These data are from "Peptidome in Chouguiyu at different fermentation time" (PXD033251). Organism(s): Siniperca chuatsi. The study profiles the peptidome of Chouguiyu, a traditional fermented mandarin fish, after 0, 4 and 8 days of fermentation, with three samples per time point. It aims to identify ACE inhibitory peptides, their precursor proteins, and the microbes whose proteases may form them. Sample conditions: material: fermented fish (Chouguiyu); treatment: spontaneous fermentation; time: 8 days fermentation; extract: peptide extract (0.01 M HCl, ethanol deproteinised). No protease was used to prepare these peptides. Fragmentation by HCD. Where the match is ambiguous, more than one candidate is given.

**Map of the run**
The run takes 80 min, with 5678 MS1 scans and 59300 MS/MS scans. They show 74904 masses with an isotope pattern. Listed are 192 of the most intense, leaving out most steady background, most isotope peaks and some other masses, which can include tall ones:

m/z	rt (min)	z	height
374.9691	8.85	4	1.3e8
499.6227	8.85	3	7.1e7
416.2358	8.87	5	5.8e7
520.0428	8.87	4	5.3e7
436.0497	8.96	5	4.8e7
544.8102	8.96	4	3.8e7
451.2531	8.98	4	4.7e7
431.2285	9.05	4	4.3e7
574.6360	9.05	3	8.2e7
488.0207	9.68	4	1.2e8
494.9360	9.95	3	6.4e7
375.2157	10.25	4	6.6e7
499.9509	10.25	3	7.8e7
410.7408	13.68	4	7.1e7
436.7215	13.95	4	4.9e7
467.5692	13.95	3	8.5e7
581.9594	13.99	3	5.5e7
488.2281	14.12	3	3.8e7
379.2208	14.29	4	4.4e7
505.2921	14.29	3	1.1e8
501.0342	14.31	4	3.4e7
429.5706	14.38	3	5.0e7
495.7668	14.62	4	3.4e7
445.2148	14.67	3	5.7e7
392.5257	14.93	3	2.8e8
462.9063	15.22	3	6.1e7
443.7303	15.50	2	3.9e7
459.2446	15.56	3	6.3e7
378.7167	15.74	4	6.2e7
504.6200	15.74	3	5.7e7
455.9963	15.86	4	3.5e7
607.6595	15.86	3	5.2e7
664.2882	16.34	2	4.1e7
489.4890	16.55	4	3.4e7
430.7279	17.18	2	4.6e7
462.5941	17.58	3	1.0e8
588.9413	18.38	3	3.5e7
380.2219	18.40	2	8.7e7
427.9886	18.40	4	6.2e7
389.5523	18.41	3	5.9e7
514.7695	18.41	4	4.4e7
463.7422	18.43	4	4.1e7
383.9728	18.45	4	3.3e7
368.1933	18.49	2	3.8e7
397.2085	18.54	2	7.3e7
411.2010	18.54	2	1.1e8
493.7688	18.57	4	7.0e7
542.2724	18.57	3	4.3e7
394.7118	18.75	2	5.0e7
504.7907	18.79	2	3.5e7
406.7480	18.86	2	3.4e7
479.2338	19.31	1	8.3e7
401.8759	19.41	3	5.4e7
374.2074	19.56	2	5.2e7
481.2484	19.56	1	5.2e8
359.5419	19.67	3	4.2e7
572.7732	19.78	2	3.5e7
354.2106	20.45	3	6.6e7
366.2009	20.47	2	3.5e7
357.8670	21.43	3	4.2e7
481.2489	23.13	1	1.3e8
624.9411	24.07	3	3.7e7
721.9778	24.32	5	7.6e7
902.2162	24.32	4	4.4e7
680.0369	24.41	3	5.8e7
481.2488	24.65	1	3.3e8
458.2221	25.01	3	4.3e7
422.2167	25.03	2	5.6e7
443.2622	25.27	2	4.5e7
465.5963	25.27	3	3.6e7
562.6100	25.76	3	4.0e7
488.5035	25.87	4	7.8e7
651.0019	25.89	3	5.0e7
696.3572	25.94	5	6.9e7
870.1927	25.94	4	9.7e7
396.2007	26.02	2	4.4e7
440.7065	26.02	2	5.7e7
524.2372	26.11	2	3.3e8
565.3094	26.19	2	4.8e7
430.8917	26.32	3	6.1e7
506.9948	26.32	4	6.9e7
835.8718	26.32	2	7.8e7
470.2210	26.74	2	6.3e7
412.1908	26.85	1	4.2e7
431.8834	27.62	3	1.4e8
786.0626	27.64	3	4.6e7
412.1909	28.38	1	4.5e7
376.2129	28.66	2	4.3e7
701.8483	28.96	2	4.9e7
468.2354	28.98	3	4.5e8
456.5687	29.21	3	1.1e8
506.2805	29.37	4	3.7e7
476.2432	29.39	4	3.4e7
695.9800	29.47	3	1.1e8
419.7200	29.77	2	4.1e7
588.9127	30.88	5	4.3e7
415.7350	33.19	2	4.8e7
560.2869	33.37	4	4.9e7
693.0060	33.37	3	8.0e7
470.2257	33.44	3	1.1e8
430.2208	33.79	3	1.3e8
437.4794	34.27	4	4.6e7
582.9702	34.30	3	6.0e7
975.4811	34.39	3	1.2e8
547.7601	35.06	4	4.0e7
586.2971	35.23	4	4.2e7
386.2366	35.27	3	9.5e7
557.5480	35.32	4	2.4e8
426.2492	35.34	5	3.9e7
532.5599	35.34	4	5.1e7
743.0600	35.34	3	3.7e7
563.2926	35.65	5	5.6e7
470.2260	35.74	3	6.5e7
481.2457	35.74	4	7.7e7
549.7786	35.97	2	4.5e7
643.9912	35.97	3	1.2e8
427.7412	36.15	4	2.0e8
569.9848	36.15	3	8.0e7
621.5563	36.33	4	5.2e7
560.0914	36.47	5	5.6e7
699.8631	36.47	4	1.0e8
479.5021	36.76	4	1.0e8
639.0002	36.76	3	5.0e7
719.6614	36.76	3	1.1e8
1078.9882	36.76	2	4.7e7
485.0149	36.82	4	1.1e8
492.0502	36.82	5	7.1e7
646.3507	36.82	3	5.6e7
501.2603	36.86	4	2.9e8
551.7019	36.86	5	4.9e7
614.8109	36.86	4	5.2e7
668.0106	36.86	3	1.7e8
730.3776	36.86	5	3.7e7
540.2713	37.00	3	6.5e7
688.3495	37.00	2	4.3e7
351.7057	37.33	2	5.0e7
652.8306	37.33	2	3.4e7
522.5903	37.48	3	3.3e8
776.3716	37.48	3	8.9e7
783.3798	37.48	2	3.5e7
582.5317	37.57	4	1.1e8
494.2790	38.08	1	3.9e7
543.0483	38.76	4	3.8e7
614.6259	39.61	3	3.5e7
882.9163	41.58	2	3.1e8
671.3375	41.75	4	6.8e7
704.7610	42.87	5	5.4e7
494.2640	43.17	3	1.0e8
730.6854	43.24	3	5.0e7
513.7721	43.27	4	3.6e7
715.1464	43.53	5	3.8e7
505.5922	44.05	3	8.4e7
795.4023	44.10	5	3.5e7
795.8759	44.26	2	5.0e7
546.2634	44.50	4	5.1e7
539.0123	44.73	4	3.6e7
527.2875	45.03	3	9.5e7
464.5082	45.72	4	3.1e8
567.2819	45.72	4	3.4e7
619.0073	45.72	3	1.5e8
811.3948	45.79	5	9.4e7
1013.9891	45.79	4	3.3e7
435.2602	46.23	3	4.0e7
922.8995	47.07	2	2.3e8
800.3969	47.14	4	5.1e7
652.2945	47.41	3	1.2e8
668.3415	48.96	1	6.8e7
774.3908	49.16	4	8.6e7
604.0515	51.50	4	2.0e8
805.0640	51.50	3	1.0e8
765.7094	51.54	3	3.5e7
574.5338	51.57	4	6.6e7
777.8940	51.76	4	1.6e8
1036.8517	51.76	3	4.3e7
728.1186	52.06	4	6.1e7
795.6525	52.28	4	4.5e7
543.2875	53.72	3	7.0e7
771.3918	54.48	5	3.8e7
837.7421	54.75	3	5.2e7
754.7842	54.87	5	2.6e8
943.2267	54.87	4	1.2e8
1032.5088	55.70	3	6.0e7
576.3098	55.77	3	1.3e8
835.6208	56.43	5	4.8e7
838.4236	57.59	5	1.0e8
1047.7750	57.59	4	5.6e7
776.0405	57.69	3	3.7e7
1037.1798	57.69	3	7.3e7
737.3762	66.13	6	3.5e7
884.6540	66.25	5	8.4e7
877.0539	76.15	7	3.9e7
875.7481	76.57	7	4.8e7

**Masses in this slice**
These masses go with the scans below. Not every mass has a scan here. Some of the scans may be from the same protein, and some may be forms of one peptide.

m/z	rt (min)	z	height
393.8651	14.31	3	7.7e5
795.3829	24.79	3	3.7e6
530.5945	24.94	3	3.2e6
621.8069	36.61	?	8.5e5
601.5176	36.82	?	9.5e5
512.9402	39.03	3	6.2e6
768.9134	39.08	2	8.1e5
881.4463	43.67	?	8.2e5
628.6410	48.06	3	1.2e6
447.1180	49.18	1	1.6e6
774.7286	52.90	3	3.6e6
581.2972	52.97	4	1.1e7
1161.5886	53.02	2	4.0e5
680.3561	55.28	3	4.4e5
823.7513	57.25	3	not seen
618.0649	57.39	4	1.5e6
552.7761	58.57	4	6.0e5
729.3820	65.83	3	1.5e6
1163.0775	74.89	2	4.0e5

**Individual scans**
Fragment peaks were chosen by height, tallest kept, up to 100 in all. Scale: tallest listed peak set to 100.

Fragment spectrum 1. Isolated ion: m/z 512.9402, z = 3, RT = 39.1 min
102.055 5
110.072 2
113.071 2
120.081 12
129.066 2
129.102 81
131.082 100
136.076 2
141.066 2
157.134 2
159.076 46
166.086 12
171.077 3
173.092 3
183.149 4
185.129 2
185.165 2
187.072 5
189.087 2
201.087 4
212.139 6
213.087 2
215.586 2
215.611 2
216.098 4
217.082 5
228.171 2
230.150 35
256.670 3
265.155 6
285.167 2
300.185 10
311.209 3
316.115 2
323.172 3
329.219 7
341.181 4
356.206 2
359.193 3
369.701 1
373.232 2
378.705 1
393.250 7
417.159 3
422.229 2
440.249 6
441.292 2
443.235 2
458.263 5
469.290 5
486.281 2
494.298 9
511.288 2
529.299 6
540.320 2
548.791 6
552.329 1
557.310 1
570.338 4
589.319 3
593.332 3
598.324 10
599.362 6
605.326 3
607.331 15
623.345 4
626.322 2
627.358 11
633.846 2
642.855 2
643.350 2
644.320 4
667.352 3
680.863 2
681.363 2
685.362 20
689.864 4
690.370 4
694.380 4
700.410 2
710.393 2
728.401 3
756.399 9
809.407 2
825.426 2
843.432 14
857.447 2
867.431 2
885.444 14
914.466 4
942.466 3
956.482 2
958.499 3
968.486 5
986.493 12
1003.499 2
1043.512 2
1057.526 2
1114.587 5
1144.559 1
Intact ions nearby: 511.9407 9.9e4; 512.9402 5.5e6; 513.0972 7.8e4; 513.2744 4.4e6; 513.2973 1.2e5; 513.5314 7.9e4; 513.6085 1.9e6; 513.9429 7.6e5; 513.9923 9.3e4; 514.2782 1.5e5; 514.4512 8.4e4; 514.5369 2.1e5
Assignments: y1 +F at 166.09; y2 +V at 265.16; y3 +K at 393.25; y4 +T at 494.30; y5 +E at 623.35; y6 +A at 694.38; y7 +D at 809.41; y13 2+ at 689.86; b2 +SA at 159.08; b3 +G at 216.10; b5 +AR at 443.24; b7 +AL at 627.36; b8 +T at 728.40; b9 +D at 843.43; b10 +A at 914.47; b11 +E at 1043.51; b12 +T at 1144.56; y5-H2O at 605.33; y13-H2O 2+ at 680.86; y13-NH3 2+ at 681.36; b2-H2O at 141.07; b8-H2O at 710.39; b9-H2O at 825.43; a2 at 131.08; a7 at 599.36; a8 at 700.41; int. GAR at 285.17; int. TKV-H2O at 311.21; int. DAE at 316.12; int. TKV at 329.22; int. ETK-H2O at 341.18; int. AGAR at 356.21; int. ETK at 359.19; int. TDAE at 417.16; int. ETKV at 458.26; immonium E at 102.06; immonium F at 120.08; y13 2+ 13C at 690.37
Putative IDs:
1. SAGARALTDAETKVF, confident, 99%

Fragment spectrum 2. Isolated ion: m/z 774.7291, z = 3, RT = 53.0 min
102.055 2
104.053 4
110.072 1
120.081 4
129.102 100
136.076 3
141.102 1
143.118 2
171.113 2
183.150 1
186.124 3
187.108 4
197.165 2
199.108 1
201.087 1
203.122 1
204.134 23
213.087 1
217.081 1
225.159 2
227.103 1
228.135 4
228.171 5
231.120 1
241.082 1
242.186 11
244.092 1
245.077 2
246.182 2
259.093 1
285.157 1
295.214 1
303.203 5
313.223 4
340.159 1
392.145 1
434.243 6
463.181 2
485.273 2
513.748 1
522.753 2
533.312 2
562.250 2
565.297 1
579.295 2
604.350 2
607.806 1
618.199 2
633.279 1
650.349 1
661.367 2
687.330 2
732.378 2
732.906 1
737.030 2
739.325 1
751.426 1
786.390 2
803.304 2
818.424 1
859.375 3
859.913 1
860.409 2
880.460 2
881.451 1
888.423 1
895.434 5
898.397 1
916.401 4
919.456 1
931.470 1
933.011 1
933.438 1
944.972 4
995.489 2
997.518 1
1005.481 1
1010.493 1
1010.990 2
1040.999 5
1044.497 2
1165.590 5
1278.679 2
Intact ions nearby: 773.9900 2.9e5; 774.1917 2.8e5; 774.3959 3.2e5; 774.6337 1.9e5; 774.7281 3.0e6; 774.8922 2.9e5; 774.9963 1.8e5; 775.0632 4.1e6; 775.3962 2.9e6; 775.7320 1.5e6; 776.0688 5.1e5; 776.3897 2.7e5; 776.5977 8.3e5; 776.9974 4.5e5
Assignments: y2 +KG at 204.13; y3 +V at 303.20; y4 +M at 434.24; y5 +V at 533.31; y6 +A at 604.35; y7 +F at 751.43; y8 +E at 880.46; y9 +D at 995.49; y11 +GI at 1165.59; y12 +I at 1278.68; y16 2+ at 818.42; y18 2+ +SD at 919.46; y20 2+ +GD at 1005.48; y21 2+ +A at 1041.00; y22 3+ +K at 737.03; b2 +LK at 242.19; b3 +A at 313.22; b5 +GD at 485.27; b7 +SD at 687.33; b9 +GD at 859.38; b10 +G at 916.40; b11 +K at 1044.50; b11 2+ at 522.75; b12 2+ +I at 579.30; b13 2+ +G at 607.81; b16 2+ +IDE at 786.39; b17 2+ +F at 859.91; b18 2+ +A at 895.43; b19 2+ +V at 944.97; b20 2+ +M at 1010.49; y2-H2O at 186.12; y2-NH3 at 187.11; b2-NH3 at 225.16; b3-H2O at 295.21; b10-H2O at 898.40; b11-H2O 2+ at 513.75; int. IG-CO at 143.12; int. IG at 171.11; int. DE-CO at 217.08; int. VK at 228.17; int. AGD at 244.09; int. DE at 245.08; int. DEF at 392.15; int. DEFA at 463.18; immonium E at 102.06; immonium M at 104.05; immonium F at 120.08; b17 2+ 13C at 860.41; b20 2+ 13C at 1010.99
Putative IDs:
1. LKAGDSDGDGKIGIDEFAVMVKG, confident, 99%

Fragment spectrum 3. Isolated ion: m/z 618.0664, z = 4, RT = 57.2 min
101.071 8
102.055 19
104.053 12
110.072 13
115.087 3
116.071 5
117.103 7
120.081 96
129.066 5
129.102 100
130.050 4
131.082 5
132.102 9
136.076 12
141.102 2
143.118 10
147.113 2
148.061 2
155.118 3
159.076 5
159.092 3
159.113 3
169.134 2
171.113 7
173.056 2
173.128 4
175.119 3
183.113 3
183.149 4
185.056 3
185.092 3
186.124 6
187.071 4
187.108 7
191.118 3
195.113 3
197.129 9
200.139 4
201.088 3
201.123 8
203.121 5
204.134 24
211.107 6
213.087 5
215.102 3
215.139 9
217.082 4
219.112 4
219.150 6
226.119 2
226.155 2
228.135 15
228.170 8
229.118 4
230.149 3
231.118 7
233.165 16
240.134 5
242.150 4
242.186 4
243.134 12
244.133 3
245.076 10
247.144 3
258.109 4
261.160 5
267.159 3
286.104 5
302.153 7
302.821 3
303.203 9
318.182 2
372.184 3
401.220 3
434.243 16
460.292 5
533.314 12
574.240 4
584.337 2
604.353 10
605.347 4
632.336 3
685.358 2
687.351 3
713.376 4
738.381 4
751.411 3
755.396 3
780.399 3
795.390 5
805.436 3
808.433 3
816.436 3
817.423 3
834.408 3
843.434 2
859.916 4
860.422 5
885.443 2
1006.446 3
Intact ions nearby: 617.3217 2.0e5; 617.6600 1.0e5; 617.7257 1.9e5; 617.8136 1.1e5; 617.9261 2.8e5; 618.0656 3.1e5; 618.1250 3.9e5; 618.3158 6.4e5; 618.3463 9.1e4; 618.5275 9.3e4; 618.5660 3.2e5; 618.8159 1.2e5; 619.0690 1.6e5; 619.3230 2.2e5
Against scan 2, the neutral mass is about 147.07 Da heavier. Recurring here: that scan's y2, y3, y4, y5, y6 and y7. Shifted by that mass, divided by the ion's charge: that scan's b3 to 460.29 (b4 here), b5 to 632.34 (b6 here), b7 to 834.41 (b8 here), b9 to 1006.45 (b10 here), b16 2+ to 859.92 (b17 2+ here).
Assignments: y2 +KG at 204.13; y3 +V at 303.20; y4 +M at 434.24; y5 +V at 533.31; y5 2+ at 267.16; y6 +A at 604.35; y7 +F at 751.41; b2 +FL at 261.16; b4 +KA at 460.29; b6 +GD at 632.34; b8 +SD at 834.41; b10 +GD at 1006.45; b16 2+ at 795.39; b17 2+ +E at 859.92; y2-NH3 at 187.11; b3-H2O 2+ at 186.12; a2 at 233.17; int. AVM at 302.15; int. FAV at 318.18; int. AVMV at 401.22; immonium E at 102.06; immonium M at 104.05; immonium F at 120.08; b17 2+ 13C at 860.42
Putative IDs:
1. FLKAGDSDGDGKIGIDEFAVMVKG, confident, 99%

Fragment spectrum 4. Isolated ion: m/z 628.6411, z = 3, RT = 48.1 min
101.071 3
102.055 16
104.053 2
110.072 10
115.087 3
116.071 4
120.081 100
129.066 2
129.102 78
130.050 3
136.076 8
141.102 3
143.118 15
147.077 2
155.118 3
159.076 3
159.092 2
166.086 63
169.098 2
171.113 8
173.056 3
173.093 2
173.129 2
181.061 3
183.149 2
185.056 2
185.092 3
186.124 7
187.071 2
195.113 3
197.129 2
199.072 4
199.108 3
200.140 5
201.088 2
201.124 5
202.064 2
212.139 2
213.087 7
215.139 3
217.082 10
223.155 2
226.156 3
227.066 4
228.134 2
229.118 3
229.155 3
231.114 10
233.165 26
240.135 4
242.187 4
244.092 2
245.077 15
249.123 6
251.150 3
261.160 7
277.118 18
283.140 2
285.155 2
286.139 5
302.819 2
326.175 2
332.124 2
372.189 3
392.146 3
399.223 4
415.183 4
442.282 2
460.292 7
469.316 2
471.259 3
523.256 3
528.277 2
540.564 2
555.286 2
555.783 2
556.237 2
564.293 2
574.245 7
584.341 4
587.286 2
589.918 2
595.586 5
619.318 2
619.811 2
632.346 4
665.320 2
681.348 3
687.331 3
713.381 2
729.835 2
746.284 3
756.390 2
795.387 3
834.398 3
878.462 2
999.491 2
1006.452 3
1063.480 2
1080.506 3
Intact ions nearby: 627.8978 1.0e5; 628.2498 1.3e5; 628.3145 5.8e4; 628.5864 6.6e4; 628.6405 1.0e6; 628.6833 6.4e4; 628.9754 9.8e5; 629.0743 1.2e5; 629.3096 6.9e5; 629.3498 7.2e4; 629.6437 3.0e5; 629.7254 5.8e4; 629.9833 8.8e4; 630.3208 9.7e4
Relative to scan 3, the neutral mass is about 585.34 Da lighter. Recurring here: scan 3's b2, b4, b6, b8, b10 and b16 2+.
Assignments: y1 +F at 166.09; y8 at 878.46; b2 +FL at 261.16; b4 +KA at 460.29; b6 +GD at 632.35; b8 +SD at 834.40; b10 +GD at 1006.45; b11 +G at 1063.48; b14 2+ +KIG at 681.35; b16 2+ +ID at 795.39; y2-H2O at 277.12; y3-H2O at 392.15; b3-H2O 2+ at 186.12; b4-H2O at 442.28; b12-H2O 2+ at 587.29; a2 at 233.17; int. AGD at 244.09; int. GID at 286.14; int. KAGD at 372.19; int. IGID at 399.22; int. GIDE at 415.18; immonium E at 102.06; immonium F at 120.08
Putative IDs:
1. FLKAGDSDGDGKIGIDEF, confident, 99%

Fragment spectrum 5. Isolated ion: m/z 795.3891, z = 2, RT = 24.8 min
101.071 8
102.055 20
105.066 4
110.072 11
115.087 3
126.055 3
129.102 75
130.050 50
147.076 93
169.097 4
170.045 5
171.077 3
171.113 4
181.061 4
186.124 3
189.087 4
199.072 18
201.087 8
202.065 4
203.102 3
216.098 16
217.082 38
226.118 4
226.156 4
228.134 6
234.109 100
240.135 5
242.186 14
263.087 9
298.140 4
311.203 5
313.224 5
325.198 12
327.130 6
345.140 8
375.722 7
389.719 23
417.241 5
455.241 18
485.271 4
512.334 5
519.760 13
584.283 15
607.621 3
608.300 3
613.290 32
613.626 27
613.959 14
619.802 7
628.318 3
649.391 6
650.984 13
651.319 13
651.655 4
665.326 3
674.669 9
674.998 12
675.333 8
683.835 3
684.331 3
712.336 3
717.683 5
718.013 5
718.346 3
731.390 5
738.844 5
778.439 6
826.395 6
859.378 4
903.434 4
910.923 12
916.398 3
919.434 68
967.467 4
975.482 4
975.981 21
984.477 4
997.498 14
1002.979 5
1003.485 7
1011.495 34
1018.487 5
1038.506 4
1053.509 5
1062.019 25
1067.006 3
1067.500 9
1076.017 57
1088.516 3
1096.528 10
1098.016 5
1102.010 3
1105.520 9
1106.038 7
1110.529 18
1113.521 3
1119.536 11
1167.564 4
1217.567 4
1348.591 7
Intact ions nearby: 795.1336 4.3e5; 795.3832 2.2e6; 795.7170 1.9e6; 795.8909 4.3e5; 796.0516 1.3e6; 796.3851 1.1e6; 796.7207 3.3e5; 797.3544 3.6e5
Compared with scan 2, this peptide measures about 732.40 Da lighter. The peaks in common include that scan's b2, b3, b5, b9 and b10. Moved by the same mass: that scan's y9 to 263.09 (y2 here).
Assignments: y2 +DE at 263.09; y7 at 731.39; y9 +GD at 903.43; y14 at 1348.59; y15 2+ +K at 738.84; b2 +LK at 242.19; b3 +A at 313.22; b5 +GD at 485.27; b9 at 859.38; b10 +G at 916.40; y1-H2O at 130.05; immonium E at 102.06
Putative IDs:
1. LKAGDSDGDGKIGIDE, probable, 90%

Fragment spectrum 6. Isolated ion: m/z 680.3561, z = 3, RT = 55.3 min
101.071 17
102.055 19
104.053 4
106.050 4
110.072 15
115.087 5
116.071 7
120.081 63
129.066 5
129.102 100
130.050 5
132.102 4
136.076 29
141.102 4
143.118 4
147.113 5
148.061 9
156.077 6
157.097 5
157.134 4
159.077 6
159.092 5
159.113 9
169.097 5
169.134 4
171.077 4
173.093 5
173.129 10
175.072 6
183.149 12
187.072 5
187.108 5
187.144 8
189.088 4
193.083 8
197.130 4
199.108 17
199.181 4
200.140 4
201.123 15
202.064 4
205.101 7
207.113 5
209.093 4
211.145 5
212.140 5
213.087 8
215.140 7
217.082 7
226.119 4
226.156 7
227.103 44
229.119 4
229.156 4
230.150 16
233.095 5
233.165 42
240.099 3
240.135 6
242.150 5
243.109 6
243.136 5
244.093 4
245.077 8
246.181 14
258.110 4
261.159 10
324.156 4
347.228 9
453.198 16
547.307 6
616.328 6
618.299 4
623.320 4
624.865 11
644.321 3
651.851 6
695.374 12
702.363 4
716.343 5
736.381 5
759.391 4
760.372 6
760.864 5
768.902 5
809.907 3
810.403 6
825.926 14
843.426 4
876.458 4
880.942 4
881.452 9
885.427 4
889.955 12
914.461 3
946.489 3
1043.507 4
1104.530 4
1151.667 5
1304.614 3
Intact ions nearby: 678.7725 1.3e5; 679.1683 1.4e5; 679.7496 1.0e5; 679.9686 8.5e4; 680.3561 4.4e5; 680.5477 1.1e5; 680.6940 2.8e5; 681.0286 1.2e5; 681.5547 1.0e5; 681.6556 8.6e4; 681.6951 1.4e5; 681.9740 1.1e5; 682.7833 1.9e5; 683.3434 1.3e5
Assignments: y2 +KV at 246.18; y3 +T at 347.23; y5 +AE at 547.31; y8 +LTD at 876.46; y12 2+ at 616.33; y13 2+ +A at 651.85; y14 2+ +S at 695.37; y15 2+ +F at 768.90; y16 2+ +N at 825.93; y17 2+ +Q at 889.96; y18 2+ +L at 946.49; b2 +FL at 261.16; y2-NH3 at 229.16; y6-H2O at 644.32; y17-H2O 2+ at 880.94; y17-NH3 2+ at 881.45; a2 at 233.17; immonium Q at 101.07; immonium E at 102.06; immonium F at 120.08
Putative IDs:
1. FLQNFSAGARALTDAETKV, confident, 99%

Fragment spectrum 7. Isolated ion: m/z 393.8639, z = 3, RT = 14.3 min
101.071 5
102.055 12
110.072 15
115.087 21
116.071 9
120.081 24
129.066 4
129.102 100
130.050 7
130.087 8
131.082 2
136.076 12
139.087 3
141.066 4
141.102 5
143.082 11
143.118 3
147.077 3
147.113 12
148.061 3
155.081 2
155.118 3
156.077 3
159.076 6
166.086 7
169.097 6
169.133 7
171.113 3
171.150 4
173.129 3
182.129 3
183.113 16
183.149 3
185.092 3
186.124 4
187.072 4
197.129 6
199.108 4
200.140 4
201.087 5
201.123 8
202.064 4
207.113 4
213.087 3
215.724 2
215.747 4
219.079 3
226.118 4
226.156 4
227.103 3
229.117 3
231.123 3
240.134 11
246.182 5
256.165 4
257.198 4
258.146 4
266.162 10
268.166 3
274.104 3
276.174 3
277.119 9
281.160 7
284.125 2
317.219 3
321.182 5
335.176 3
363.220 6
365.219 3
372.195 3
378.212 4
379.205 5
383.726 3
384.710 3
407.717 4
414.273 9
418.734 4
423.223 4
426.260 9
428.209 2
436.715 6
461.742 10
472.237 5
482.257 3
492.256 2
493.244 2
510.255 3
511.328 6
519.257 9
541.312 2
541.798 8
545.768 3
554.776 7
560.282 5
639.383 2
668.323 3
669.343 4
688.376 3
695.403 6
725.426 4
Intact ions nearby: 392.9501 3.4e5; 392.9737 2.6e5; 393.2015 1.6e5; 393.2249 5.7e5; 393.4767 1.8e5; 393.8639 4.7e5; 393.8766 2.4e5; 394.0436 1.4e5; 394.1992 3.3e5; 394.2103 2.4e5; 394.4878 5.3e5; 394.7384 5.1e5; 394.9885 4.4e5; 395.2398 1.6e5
Assignments: y1 +F at 166.09; y3 +KE at 423.22; y4 +H at 560.28; y5 +K at 688.38; y7 2+ +SF at 461.74; y8 2+ +D at 519.26; y9 2+ +A at 554.78; b2 +AA at 143.08; y2-H2O at 277.12; y8-H2O 2+ at 510.26; y9-H2O 2+ at 545.77; a2 at 115.09; int. ADS at 274.10; immonium E at 102.06; immonium H at 110.07; immonium F at 120.08
Putative IDs:
1. AADSFKHKEF, confident, 99%

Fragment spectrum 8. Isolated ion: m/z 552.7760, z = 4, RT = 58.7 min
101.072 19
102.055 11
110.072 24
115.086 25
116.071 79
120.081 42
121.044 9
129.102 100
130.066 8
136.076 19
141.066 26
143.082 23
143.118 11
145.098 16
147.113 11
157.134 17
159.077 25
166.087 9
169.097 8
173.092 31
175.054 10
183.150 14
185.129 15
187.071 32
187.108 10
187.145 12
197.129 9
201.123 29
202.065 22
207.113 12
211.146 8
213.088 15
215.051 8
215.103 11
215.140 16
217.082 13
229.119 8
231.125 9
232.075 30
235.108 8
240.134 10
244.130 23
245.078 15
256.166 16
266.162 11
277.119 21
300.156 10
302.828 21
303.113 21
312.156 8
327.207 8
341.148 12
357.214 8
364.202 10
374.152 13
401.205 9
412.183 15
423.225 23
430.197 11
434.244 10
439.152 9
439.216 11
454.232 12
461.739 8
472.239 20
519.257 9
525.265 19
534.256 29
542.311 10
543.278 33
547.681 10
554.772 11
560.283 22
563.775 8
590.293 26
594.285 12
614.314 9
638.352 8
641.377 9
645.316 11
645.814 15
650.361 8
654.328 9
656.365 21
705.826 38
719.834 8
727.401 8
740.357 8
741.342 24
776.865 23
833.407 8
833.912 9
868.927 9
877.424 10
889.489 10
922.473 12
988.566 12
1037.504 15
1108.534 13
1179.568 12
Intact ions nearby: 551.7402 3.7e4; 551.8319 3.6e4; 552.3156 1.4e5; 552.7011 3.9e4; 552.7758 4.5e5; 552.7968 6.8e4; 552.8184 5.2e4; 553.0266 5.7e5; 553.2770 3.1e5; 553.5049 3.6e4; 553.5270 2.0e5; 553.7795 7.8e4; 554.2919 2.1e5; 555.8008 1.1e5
Against scan 7, the neutral mass is about 1028.51 Da heavier. The peaks in common include that scan's y1, y3, y4, y7 2+, y8 2+ and y9 2+.
Assignments: y1 +F at 166.09; y3 +KE at 423.23; y4 +H at 560.28; y7 +SFK at 922.47; y7 2+ at 461.74; y8 +D at 1037.50; y8 2+ at 519.26; y9 +A at 1108.53; y9 2+ at 554.77; y10 +A at 1179.57; y10 2+ at 590.29; y11 2+ +Q at 654.33; y12 2+ +C at 705.83; y13 2+ +A at 741.34; y14 2+ +A at 776.87; y15 2+ +L at 833.41; y16 2+ +A at 868.93; b2 +AD at 187.07; b3 +I at 300.16; b4 +T at 401.21; b5 +A at 472.24; b6 +A at 543.28; b7 +L at 656.37; b8 +A at 727.40; y2-H2O at 277.12; y11-H2O 2+ at 645.32; y11-NH3 2+ at 645.81; b5-H2O at 454.23; b6-H2O at 525.27; b7-H2O at 638.35; a2 at 159.08; int. TAA at 244.13; int. AAL at 256.17; int. ACQ at 303.11; int. ITAA at 357.21; int. AACQ at 374.15; immonium Q at 101.07; immonium E at 102.06; immonium H at 110.07; immonium F at 120.08; y15 2+ 13C at 833.91
Putative IDs:
1. ADITAALAACQAADSFKHKEF, confident, 99%

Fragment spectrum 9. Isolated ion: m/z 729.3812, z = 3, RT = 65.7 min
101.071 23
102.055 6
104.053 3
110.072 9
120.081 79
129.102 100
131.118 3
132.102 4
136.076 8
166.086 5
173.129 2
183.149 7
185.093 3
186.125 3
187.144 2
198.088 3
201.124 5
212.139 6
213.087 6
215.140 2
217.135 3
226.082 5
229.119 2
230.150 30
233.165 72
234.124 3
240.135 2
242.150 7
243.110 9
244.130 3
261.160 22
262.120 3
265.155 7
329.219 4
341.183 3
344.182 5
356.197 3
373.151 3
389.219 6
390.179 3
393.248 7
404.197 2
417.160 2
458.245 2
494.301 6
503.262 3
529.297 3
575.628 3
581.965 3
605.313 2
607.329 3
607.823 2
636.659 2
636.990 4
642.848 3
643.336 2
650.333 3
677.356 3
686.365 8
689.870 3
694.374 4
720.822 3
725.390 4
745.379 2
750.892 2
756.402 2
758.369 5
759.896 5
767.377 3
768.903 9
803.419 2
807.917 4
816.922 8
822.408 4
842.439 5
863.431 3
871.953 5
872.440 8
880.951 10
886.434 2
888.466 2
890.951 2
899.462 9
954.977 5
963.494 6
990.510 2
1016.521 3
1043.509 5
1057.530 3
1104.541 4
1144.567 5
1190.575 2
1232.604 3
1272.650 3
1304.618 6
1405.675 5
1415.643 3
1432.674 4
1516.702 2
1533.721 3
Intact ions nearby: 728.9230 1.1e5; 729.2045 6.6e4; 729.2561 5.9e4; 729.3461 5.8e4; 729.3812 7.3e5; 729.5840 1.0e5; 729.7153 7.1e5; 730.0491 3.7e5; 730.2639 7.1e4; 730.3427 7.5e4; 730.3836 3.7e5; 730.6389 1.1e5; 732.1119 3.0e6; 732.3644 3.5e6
Compared with scan 6, the neutral mass is about 147.08 Da heavier. The peaks in common include that scan's b2. Moved by the same mass, divided by the ion's charge: scan 6's y2 to 393.25 (y3 here), y3 to 494.30 (y4 here), y5 to 694.37 (y6 here), y12 2+ to 689.87 (y13 2+ here), y13 2+ to 725.39 (y14 2+ here).
Assignments: y1 +F at 166.09; y2 +V at 265.16; y3 +K at 393.25; y4 +T at 494.30; y6 +AE at 694.37; y13 2+ at 689.87; y14 2+ +A at 725.39; y15 2+ +S at 768.90; y16 2+ +F at 842.44; y17 2+ +N at 899.46; y18 2+ +Q at 963.49; b2 +FL at 261.16; b3 +Q at 389.22; b4 +N at 503.26; b5 +F at 650.33; y6-NH3 at 677.36; y15-H2O 2+ at 759.90; y17-NH3 2+ at 890.95; y18-NH3 2+ at 954.98; a2 at 233.17; int. TKV at 329.22; int. QNF at 390.18; int. TDAE at 417.16; immonium Q at 101.07; immonium E at 102.06; immonium F at 120.08
Putative IDs:
1. FLQNFSAGARALTDAETKVF, confident, 99%

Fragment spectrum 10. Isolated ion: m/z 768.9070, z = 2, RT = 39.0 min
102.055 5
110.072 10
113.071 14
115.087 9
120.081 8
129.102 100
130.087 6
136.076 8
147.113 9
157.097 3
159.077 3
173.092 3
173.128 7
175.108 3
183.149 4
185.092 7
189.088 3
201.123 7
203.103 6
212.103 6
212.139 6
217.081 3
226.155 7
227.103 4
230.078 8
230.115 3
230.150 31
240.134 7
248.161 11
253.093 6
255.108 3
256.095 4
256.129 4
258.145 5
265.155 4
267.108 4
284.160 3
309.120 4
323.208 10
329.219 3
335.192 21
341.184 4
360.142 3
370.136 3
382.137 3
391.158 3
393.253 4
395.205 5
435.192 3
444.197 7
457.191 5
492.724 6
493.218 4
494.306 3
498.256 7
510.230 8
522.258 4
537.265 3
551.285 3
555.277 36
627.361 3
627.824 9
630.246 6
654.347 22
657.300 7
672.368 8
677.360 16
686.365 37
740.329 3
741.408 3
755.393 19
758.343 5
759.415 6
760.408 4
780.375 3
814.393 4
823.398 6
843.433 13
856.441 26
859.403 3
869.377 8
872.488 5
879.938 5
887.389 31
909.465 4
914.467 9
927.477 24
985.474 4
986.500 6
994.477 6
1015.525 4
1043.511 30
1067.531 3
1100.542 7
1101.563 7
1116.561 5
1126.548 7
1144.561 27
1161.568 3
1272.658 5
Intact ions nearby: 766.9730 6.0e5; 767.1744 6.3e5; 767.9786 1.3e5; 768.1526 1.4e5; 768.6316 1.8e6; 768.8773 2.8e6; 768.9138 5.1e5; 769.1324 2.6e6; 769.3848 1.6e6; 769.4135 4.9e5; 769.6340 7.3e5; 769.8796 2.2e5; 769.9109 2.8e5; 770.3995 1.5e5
The same neutral mass as scan 1, at another charge and at about the same time. The peaks in common include that scan's b7, b9, b10, b11, b12, y2, y3 and y4.
Assignments: y2 +VF at 265.16; y3 +K at 393.25; y4 +T at 494.31; b2 +SA at 159.08; b7 at 627.36; b9 +TD at 843.43; b10 +A at 914.47; b11 +E at 1043.51; b11 2+ at 522.26; b12 +T at 1144.56; b13 +K at 1272.66; b14 2+ +V at 686.37; y6-NH3 at 677.36; b12-H2O at 1126.55; b13-H2O 2+ at 627.82; a11 at 1015.53; a12 at 1116.56; int. TKV at 329.22; immonium E at 102.06; immonium F at 120.08
Putative IDs:
1. SAGARALTDAETKVF, confident, 99%

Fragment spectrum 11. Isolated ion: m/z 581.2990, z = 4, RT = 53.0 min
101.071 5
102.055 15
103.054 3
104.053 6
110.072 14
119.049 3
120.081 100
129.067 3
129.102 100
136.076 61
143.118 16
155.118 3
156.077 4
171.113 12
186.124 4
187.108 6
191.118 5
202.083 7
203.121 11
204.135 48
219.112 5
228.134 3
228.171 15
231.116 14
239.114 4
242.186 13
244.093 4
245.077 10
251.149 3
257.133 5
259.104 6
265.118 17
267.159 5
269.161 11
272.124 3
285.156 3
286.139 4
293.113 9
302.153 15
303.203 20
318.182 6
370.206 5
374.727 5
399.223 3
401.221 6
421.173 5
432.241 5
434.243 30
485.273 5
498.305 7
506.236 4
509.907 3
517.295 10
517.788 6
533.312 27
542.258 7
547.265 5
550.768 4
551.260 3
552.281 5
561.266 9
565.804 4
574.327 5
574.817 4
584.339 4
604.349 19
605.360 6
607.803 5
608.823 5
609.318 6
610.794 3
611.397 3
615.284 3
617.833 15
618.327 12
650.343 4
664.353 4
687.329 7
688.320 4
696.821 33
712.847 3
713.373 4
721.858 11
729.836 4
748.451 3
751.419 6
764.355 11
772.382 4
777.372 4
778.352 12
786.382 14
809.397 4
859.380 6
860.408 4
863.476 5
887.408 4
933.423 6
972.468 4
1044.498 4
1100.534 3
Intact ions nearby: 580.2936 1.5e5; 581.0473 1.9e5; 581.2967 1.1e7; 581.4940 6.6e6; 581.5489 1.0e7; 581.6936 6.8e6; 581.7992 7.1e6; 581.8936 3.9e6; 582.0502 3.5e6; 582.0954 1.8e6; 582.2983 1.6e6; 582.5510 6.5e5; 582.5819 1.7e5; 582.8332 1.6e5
Same neutral mass as scan 2, at another charge and at about the same time. Shared peaks include scan 2's b13 2+, b16 2+, y2, y3, y4, y5, y6 and y7.
Assignments: y2 +KG at 204.14; y3 +V at 303.20; y4 +M at 434.24; y5 +V at 533.31; y5 2+ at 267.16; y6 +A at 604.35; y7 +F at 751.42; b2 +LK at 242.19; b5 +AGD at 485.27; b7 +SD at 687.33; b9 +GD at 859.38; b11 +GK at 1044.50; b13 2+ +IG at 607.80; b14 2+ +I at 664.35; b15 2+ +D at 721.86; b16 2+ +E at 786.38; y2-H2O at 186.12; y2-NH3 at 187.11; b16-H2O 2+ at 777.37; int. AGD at 244.09; int. GID at 286.14; int. AVM at 302.15; int. FAV at 318.18; int. IGID at 399.22; int. AVMV at 401.22; immonium E at 102.06; immonium M at 104.05; immonium F at 120.08
Putative IDs:
1. LKAGDSDGDGKIGIDEFAVMVKG, confident, 99%

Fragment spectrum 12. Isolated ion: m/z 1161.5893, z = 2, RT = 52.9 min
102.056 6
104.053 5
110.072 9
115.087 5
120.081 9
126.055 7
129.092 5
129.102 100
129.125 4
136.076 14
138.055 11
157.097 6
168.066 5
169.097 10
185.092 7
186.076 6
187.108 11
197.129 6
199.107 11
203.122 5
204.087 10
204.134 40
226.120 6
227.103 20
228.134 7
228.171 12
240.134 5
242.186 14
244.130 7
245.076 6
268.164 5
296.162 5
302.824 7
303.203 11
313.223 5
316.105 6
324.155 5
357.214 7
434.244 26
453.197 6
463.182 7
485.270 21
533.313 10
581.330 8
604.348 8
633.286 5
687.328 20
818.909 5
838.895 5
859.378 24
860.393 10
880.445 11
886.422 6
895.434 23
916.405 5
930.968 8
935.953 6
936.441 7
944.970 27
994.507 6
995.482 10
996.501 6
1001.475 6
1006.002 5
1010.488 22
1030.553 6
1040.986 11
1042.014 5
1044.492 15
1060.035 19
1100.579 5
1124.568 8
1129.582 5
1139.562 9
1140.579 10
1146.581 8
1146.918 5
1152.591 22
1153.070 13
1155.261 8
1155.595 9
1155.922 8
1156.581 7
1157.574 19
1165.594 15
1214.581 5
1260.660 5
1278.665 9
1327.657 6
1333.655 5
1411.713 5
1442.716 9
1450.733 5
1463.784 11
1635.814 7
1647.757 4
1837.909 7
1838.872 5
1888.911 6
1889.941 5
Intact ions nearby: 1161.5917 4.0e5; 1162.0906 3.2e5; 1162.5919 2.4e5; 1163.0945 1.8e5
The same neutral mass as scan 2, at another charge and at about the same time. Shared peaks include scan 2's y4, y5, y6, y8, y9, y11, y12 and y21 2+.
Assignments: y2 +KG at 204.13; y3 +V at 303.20; y4 +M at 434.24; y5 +V at 533.31; y6 +A at 604.35; y8 +EF at 880.45; y9 +D at 995.48; y11 +GI at 1165.59; y12 +I at 1278.67; y14 +GK at 1463.78; y16 +GD at 1635.81; y18 +SD at 1837.91; y21 2+ +AGD at 1040.99; b2 +LK at 242.19; b3 +A at 313.22; b5 +GD at 485.27; b7 +SD at 687.33; b9 +GD at 859.38; b10 +G at 916.41; b11 +K at 1044.49; b12 +I at 1157.57; b13 +G at 1214.58; b15 +ID at 1442.72; b18 2+ +EFA at 895.43; b19 +V at 1888.91; b19 2+ at 944.97; b20 2+ +M at 1010.49; b21 2+ +V at 1060.04; y2-NH3 at 187.11; y12-H2O at 1260.66; b12-H2O at 1139.56; b18-H2O 2+ at 886.42; b19-H2O 2+ at 935.95; b19-NH3 2+ at 936.44; b20-H2O 2+ at 1001.48; a12 at 1129.58; p-H2O 2+ at 1152.59; p-NH3 2+ at 1153.07; int. VK at 228.17; int. DE at 245.08; int. DEFA at 463.18; immonium E at 102.06; immonium M at 104.05; immonium F at 120.08
Putative IDs:
1. LKAGDSDGDGKIGIDEFAVMVKG, confident, 99%

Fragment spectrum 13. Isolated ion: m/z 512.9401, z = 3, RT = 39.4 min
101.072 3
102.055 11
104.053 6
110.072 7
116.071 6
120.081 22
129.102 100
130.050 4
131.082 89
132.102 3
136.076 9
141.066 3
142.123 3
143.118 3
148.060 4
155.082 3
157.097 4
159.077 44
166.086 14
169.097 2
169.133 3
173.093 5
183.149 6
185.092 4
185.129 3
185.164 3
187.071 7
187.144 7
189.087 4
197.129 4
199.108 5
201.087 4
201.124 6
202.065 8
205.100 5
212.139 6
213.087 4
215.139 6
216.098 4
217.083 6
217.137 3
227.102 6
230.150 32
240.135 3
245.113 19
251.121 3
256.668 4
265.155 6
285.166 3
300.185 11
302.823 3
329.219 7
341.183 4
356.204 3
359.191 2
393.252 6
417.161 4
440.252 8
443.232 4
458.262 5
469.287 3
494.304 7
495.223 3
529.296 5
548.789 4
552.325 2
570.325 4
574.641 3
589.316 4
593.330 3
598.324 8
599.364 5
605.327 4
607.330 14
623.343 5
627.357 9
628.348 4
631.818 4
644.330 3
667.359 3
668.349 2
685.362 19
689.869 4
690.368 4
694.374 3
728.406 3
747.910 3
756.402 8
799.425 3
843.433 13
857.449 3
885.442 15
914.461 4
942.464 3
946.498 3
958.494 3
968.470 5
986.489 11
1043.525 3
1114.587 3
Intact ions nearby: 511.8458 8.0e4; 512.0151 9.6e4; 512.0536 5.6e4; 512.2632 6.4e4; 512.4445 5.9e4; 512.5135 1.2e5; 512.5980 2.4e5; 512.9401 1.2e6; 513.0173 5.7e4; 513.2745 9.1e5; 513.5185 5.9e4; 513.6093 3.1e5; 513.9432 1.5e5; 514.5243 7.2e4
Same precursor as scan 1 and at about the same time. Shared peaks include scan 1's b11, y1, y2, y3, y4, y5, y6 and y13 2+.
Assignments: y1 +F at 166.09; y2 +V at 265.16; y3 +K at 393.25; y3 2+ at 197.13; y4 +T at 494.30; y5 +E at 623.34; y6 +A at 694.37; y13 2+ at 689.87; b2 +SA at 159.08; b3 +G at 216.10; b5 +AR at 443.23; b7 +AL at 627.36; b8 +T at 728.41; b9 +D at 843.43; b10 +A at 914.46; b11 +E at 1043.53; y5-H2O at 605.33; b2-H2O at 141.07; a2 at 131.08; a7 at 599.36; int. GAR at 285.17; int. TKV at 329.22; int. ETK-H2O at 341.18; int. AGAR at 356.20; int. ETK at 359.19; int. TDAE at 417.16; int. ETKV at 458.26; immonium E at 102.06; immonium F at 120.08; y13 2+ 13C at 690.37
Putative IDs:
1. SAGARALTDAETKVF, confident, 99%

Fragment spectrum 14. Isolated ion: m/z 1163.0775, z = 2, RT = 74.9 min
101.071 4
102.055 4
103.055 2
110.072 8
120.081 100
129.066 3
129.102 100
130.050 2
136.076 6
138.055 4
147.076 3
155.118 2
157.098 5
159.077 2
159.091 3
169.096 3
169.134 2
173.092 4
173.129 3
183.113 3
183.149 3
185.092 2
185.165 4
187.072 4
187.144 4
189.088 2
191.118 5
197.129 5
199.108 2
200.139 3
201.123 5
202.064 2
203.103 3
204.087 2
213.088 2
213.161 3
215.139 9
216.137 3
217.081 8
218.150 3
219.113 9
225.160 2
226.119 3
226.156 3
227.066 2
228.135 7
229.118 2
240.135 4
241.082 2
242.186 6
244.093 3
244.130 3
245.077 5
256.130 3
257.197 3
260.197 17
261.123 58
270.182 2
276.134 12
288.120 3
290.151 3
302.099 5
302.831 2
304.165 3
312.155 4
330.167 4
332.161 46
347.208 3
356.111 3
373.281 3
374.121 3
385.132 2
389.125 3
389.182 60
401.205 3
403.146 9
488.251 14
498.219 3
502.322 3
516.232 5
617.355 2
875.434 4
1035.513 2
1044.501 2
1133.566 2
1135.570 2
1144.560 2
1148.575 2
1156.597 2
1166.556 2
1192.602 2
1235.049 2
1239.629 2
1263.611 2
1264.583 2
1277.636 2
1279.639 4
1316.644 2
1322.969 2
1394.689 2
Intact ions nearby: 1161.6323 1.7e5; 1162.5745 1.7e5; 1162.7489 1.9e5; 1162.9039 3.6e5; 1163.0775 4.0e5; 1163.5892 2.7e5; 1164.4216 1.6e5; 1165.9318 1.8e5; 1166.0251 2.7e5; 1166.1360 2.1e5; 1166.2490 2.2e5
Assignments: y2 +KL at 260.20; y3 +L at 373.28; y4 +E at 502.32; y5 +D at 617.36; y7 +EE at 875.43; y9 +FI at 1135.57; y10 +G at 1192.60; y11 +S at 1279.64; b2 +AF at 219.11; y2-H2O at 242.19; a2 at 191.12; int. EED-H2O at 356.11; int. EED at 374.12; immonium Q at 101.07; immonium E at 102.06; immonium F at 120.08
Putative IDs:
1. AFEVIDQDKSGFIEEDELKL, probable, 90%

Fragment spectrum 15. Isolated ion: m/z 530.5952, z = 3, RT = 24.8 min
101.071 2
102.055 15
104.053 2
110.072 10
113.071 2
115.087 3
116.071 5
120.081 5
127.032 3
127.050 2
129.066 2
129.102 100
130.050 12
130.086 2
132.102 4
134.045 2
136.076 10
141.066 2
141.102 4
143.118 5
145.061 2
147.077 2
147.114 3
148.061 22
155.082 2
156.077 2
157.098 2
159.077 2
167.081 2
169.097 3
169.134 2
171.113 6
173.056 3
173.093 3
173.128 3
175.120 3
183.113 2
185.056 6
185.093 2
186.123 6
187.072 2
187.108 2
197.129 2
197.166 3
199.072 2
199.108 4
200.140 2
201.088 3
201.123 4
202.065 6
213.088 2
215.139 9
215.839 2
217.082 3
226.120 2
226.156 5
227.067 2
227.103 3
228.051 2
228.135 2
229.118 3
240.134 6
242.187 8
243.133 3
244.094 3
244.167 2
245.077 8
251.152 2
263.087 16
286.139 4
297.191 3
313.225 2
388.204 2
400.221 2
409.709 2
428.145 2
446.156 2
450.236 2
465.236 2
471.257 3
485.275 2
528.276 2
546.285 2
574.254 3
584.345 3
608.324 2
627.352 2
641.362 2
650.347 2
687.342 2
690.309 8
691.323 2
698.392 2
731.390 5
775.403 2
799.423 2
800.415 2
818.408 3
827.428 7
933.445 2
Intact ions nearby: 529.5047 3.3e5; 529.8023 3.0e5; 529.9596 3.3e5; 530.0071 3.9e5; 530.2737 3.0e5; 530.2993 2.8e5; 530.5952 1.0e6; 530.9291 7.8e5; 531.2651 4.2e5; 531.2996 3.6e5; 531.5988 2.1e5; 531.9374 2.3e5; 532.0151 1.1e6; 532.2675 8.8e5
Same neutral mass as scan 5, at another charge and at about the same time. Recurring here: scan 5's b2, b3, b5, y2 and y7.
Assignments: y1 +E at 148.06; y2 +D at 263.09; y5 +IGI at 546.29; y7 +GK at 731.39; b2 +LK at 242.19; b3 +A at 313.23; b5 +GD at 485.28; b7 +SD at 687.34; y1-H2O at 130.05; y2-H2O at 245.08; y5-H2O at 528.28; immonium E at 102.06
Putative IDs:
1. LKAGDSDGDGKIGIDE, confident, 99%

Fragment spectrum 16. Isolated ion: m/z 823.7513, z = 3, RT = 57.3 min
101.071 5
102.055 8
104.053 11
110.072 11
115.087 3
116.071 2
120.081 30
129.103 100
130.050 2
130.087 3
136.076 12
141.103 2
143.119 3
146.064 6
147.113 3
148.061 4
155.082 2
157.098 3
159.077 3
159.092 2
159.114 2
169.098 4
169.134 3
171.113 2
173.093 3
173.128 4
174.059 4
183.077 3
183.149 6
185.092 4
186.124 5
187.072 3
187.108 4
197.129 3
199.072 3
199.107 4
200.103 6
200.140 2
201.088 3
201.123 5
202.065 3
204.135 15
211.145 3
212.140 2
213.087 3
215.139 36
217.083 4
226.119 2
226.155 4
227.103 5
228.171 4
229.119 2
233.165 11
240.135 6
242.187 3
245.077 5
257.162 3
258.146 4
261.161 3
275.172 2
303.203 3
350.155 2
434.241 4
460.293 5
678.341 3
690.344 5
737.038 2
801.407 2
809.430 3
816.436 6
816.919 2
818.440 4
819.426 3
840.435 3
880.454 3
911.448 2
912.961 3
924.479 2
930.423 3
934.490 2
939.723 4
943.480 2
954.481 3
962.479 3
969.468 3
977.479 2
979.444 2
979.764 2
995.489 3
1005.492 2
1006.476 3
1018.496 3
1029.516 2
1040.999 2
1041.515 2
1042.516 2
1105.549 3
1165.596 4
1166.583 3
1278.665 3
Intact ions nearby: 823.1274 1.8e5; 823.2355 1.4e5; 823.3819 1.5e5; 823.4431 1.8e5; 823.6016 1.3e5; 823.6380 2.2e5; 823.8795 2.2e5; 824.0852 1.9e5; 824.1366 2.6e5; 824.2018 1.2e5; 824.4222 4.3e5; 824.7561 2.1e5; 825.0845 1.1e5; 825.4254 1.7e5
The same neutral mass as scan 3, at another charge and at about the same time. The peaks in common include that scan's b2, b4, y2, y3 and y4.
Assignments: y2 +KG at 204.14; y3 +V at 303.20; y4 +M at 434.24; y8 at 880.45; y9 +D at 995.49; y11 +GI at 1165.60; y21 2+ at 1041.00; y22 3+ +K at 737.04; b2 +FL at 261.16; b4 +KA at 460.29; b20 2+ at 1018.50; y2-NH3 at 187.11; y9-H2O at 977.48; b3-H2O 2+ at 186.12; a2 at 233.17; int. KAG at 257.16; immonium E at 102.06; immonium M at 104.05; immonium F at 120.08
Putative IDs:
1. FLKAGDSDGDGKIGIDEFAVMVKG, probable, 90%

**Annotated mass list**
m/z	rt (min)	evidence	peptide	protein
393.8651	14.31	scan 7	AADSFKHKEF	Parvalbumin (B9VJM3)
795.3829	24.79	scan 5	LKAGDSDGDGKIGIDE	Parvalbumin (B9VJM3)
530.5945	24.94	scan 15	LKAGDSDGDGKIGIDE	Parvalbumin (B9VJM3)
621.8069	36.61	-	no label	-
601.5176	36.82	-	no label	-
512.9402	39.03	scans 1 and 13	SAGARALTDAETKVF	Parvalbumin (B9VJM3)
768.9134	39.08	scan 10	SAGARALTDAETKVF	Parvalbumin (B9VJM3)
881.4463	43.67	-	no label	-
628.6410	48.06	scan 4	FLKAGDSDGDGKIGIDEF	Parvalbumin (B9VJM3)
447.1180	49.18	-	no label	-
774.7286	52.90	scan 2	LKAGDSDGDGKIGIDEFAVMVKG	Parvalbumin (B9VJM3)
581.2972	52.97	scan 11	LKAGDSDGDGKIGIDEFAVMVKG	Parvalbumin (B9VJM3)
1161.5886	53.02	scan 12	LKAGDSDGDGKIGIDEFAVMVKG	Parvalbumin (B9VJM3)
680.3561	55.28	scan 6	FLQNFSAGARALTDAETKV	Parvalbumin (B9VJM3)
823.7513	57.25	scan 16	FLKAGDSDGDGKIGIDEFAVMVKG	Parvalbumin (B9VJM3)
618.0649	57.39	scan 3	FLKAGDSDGDGKIGIDEFAVMVKG	Parvalbumin (B9VJM3)
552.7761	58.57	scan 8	ADITAALAACQAADSFKHKEF	Parvalbumin (B9VJM3)
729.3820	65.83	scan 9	FLQNFSAGARALTDAETKVF	Parvalbumin (B9VJM3)
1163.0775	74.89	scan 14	AFEVIDQDKSGFIEEDELKL	Parvalbumin (B9VJM3)

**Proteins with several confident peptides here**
- Scans 1, 2, 3, 4, 5, 6, 7, 8, 9, 10, 11, 12, 13, 14, 15 and 16: 10 peptides of Parvalbumin (B9VJM3, Siniperca chuatsi). These scans cover residues 10-30 and 47-109 of its 109 residues.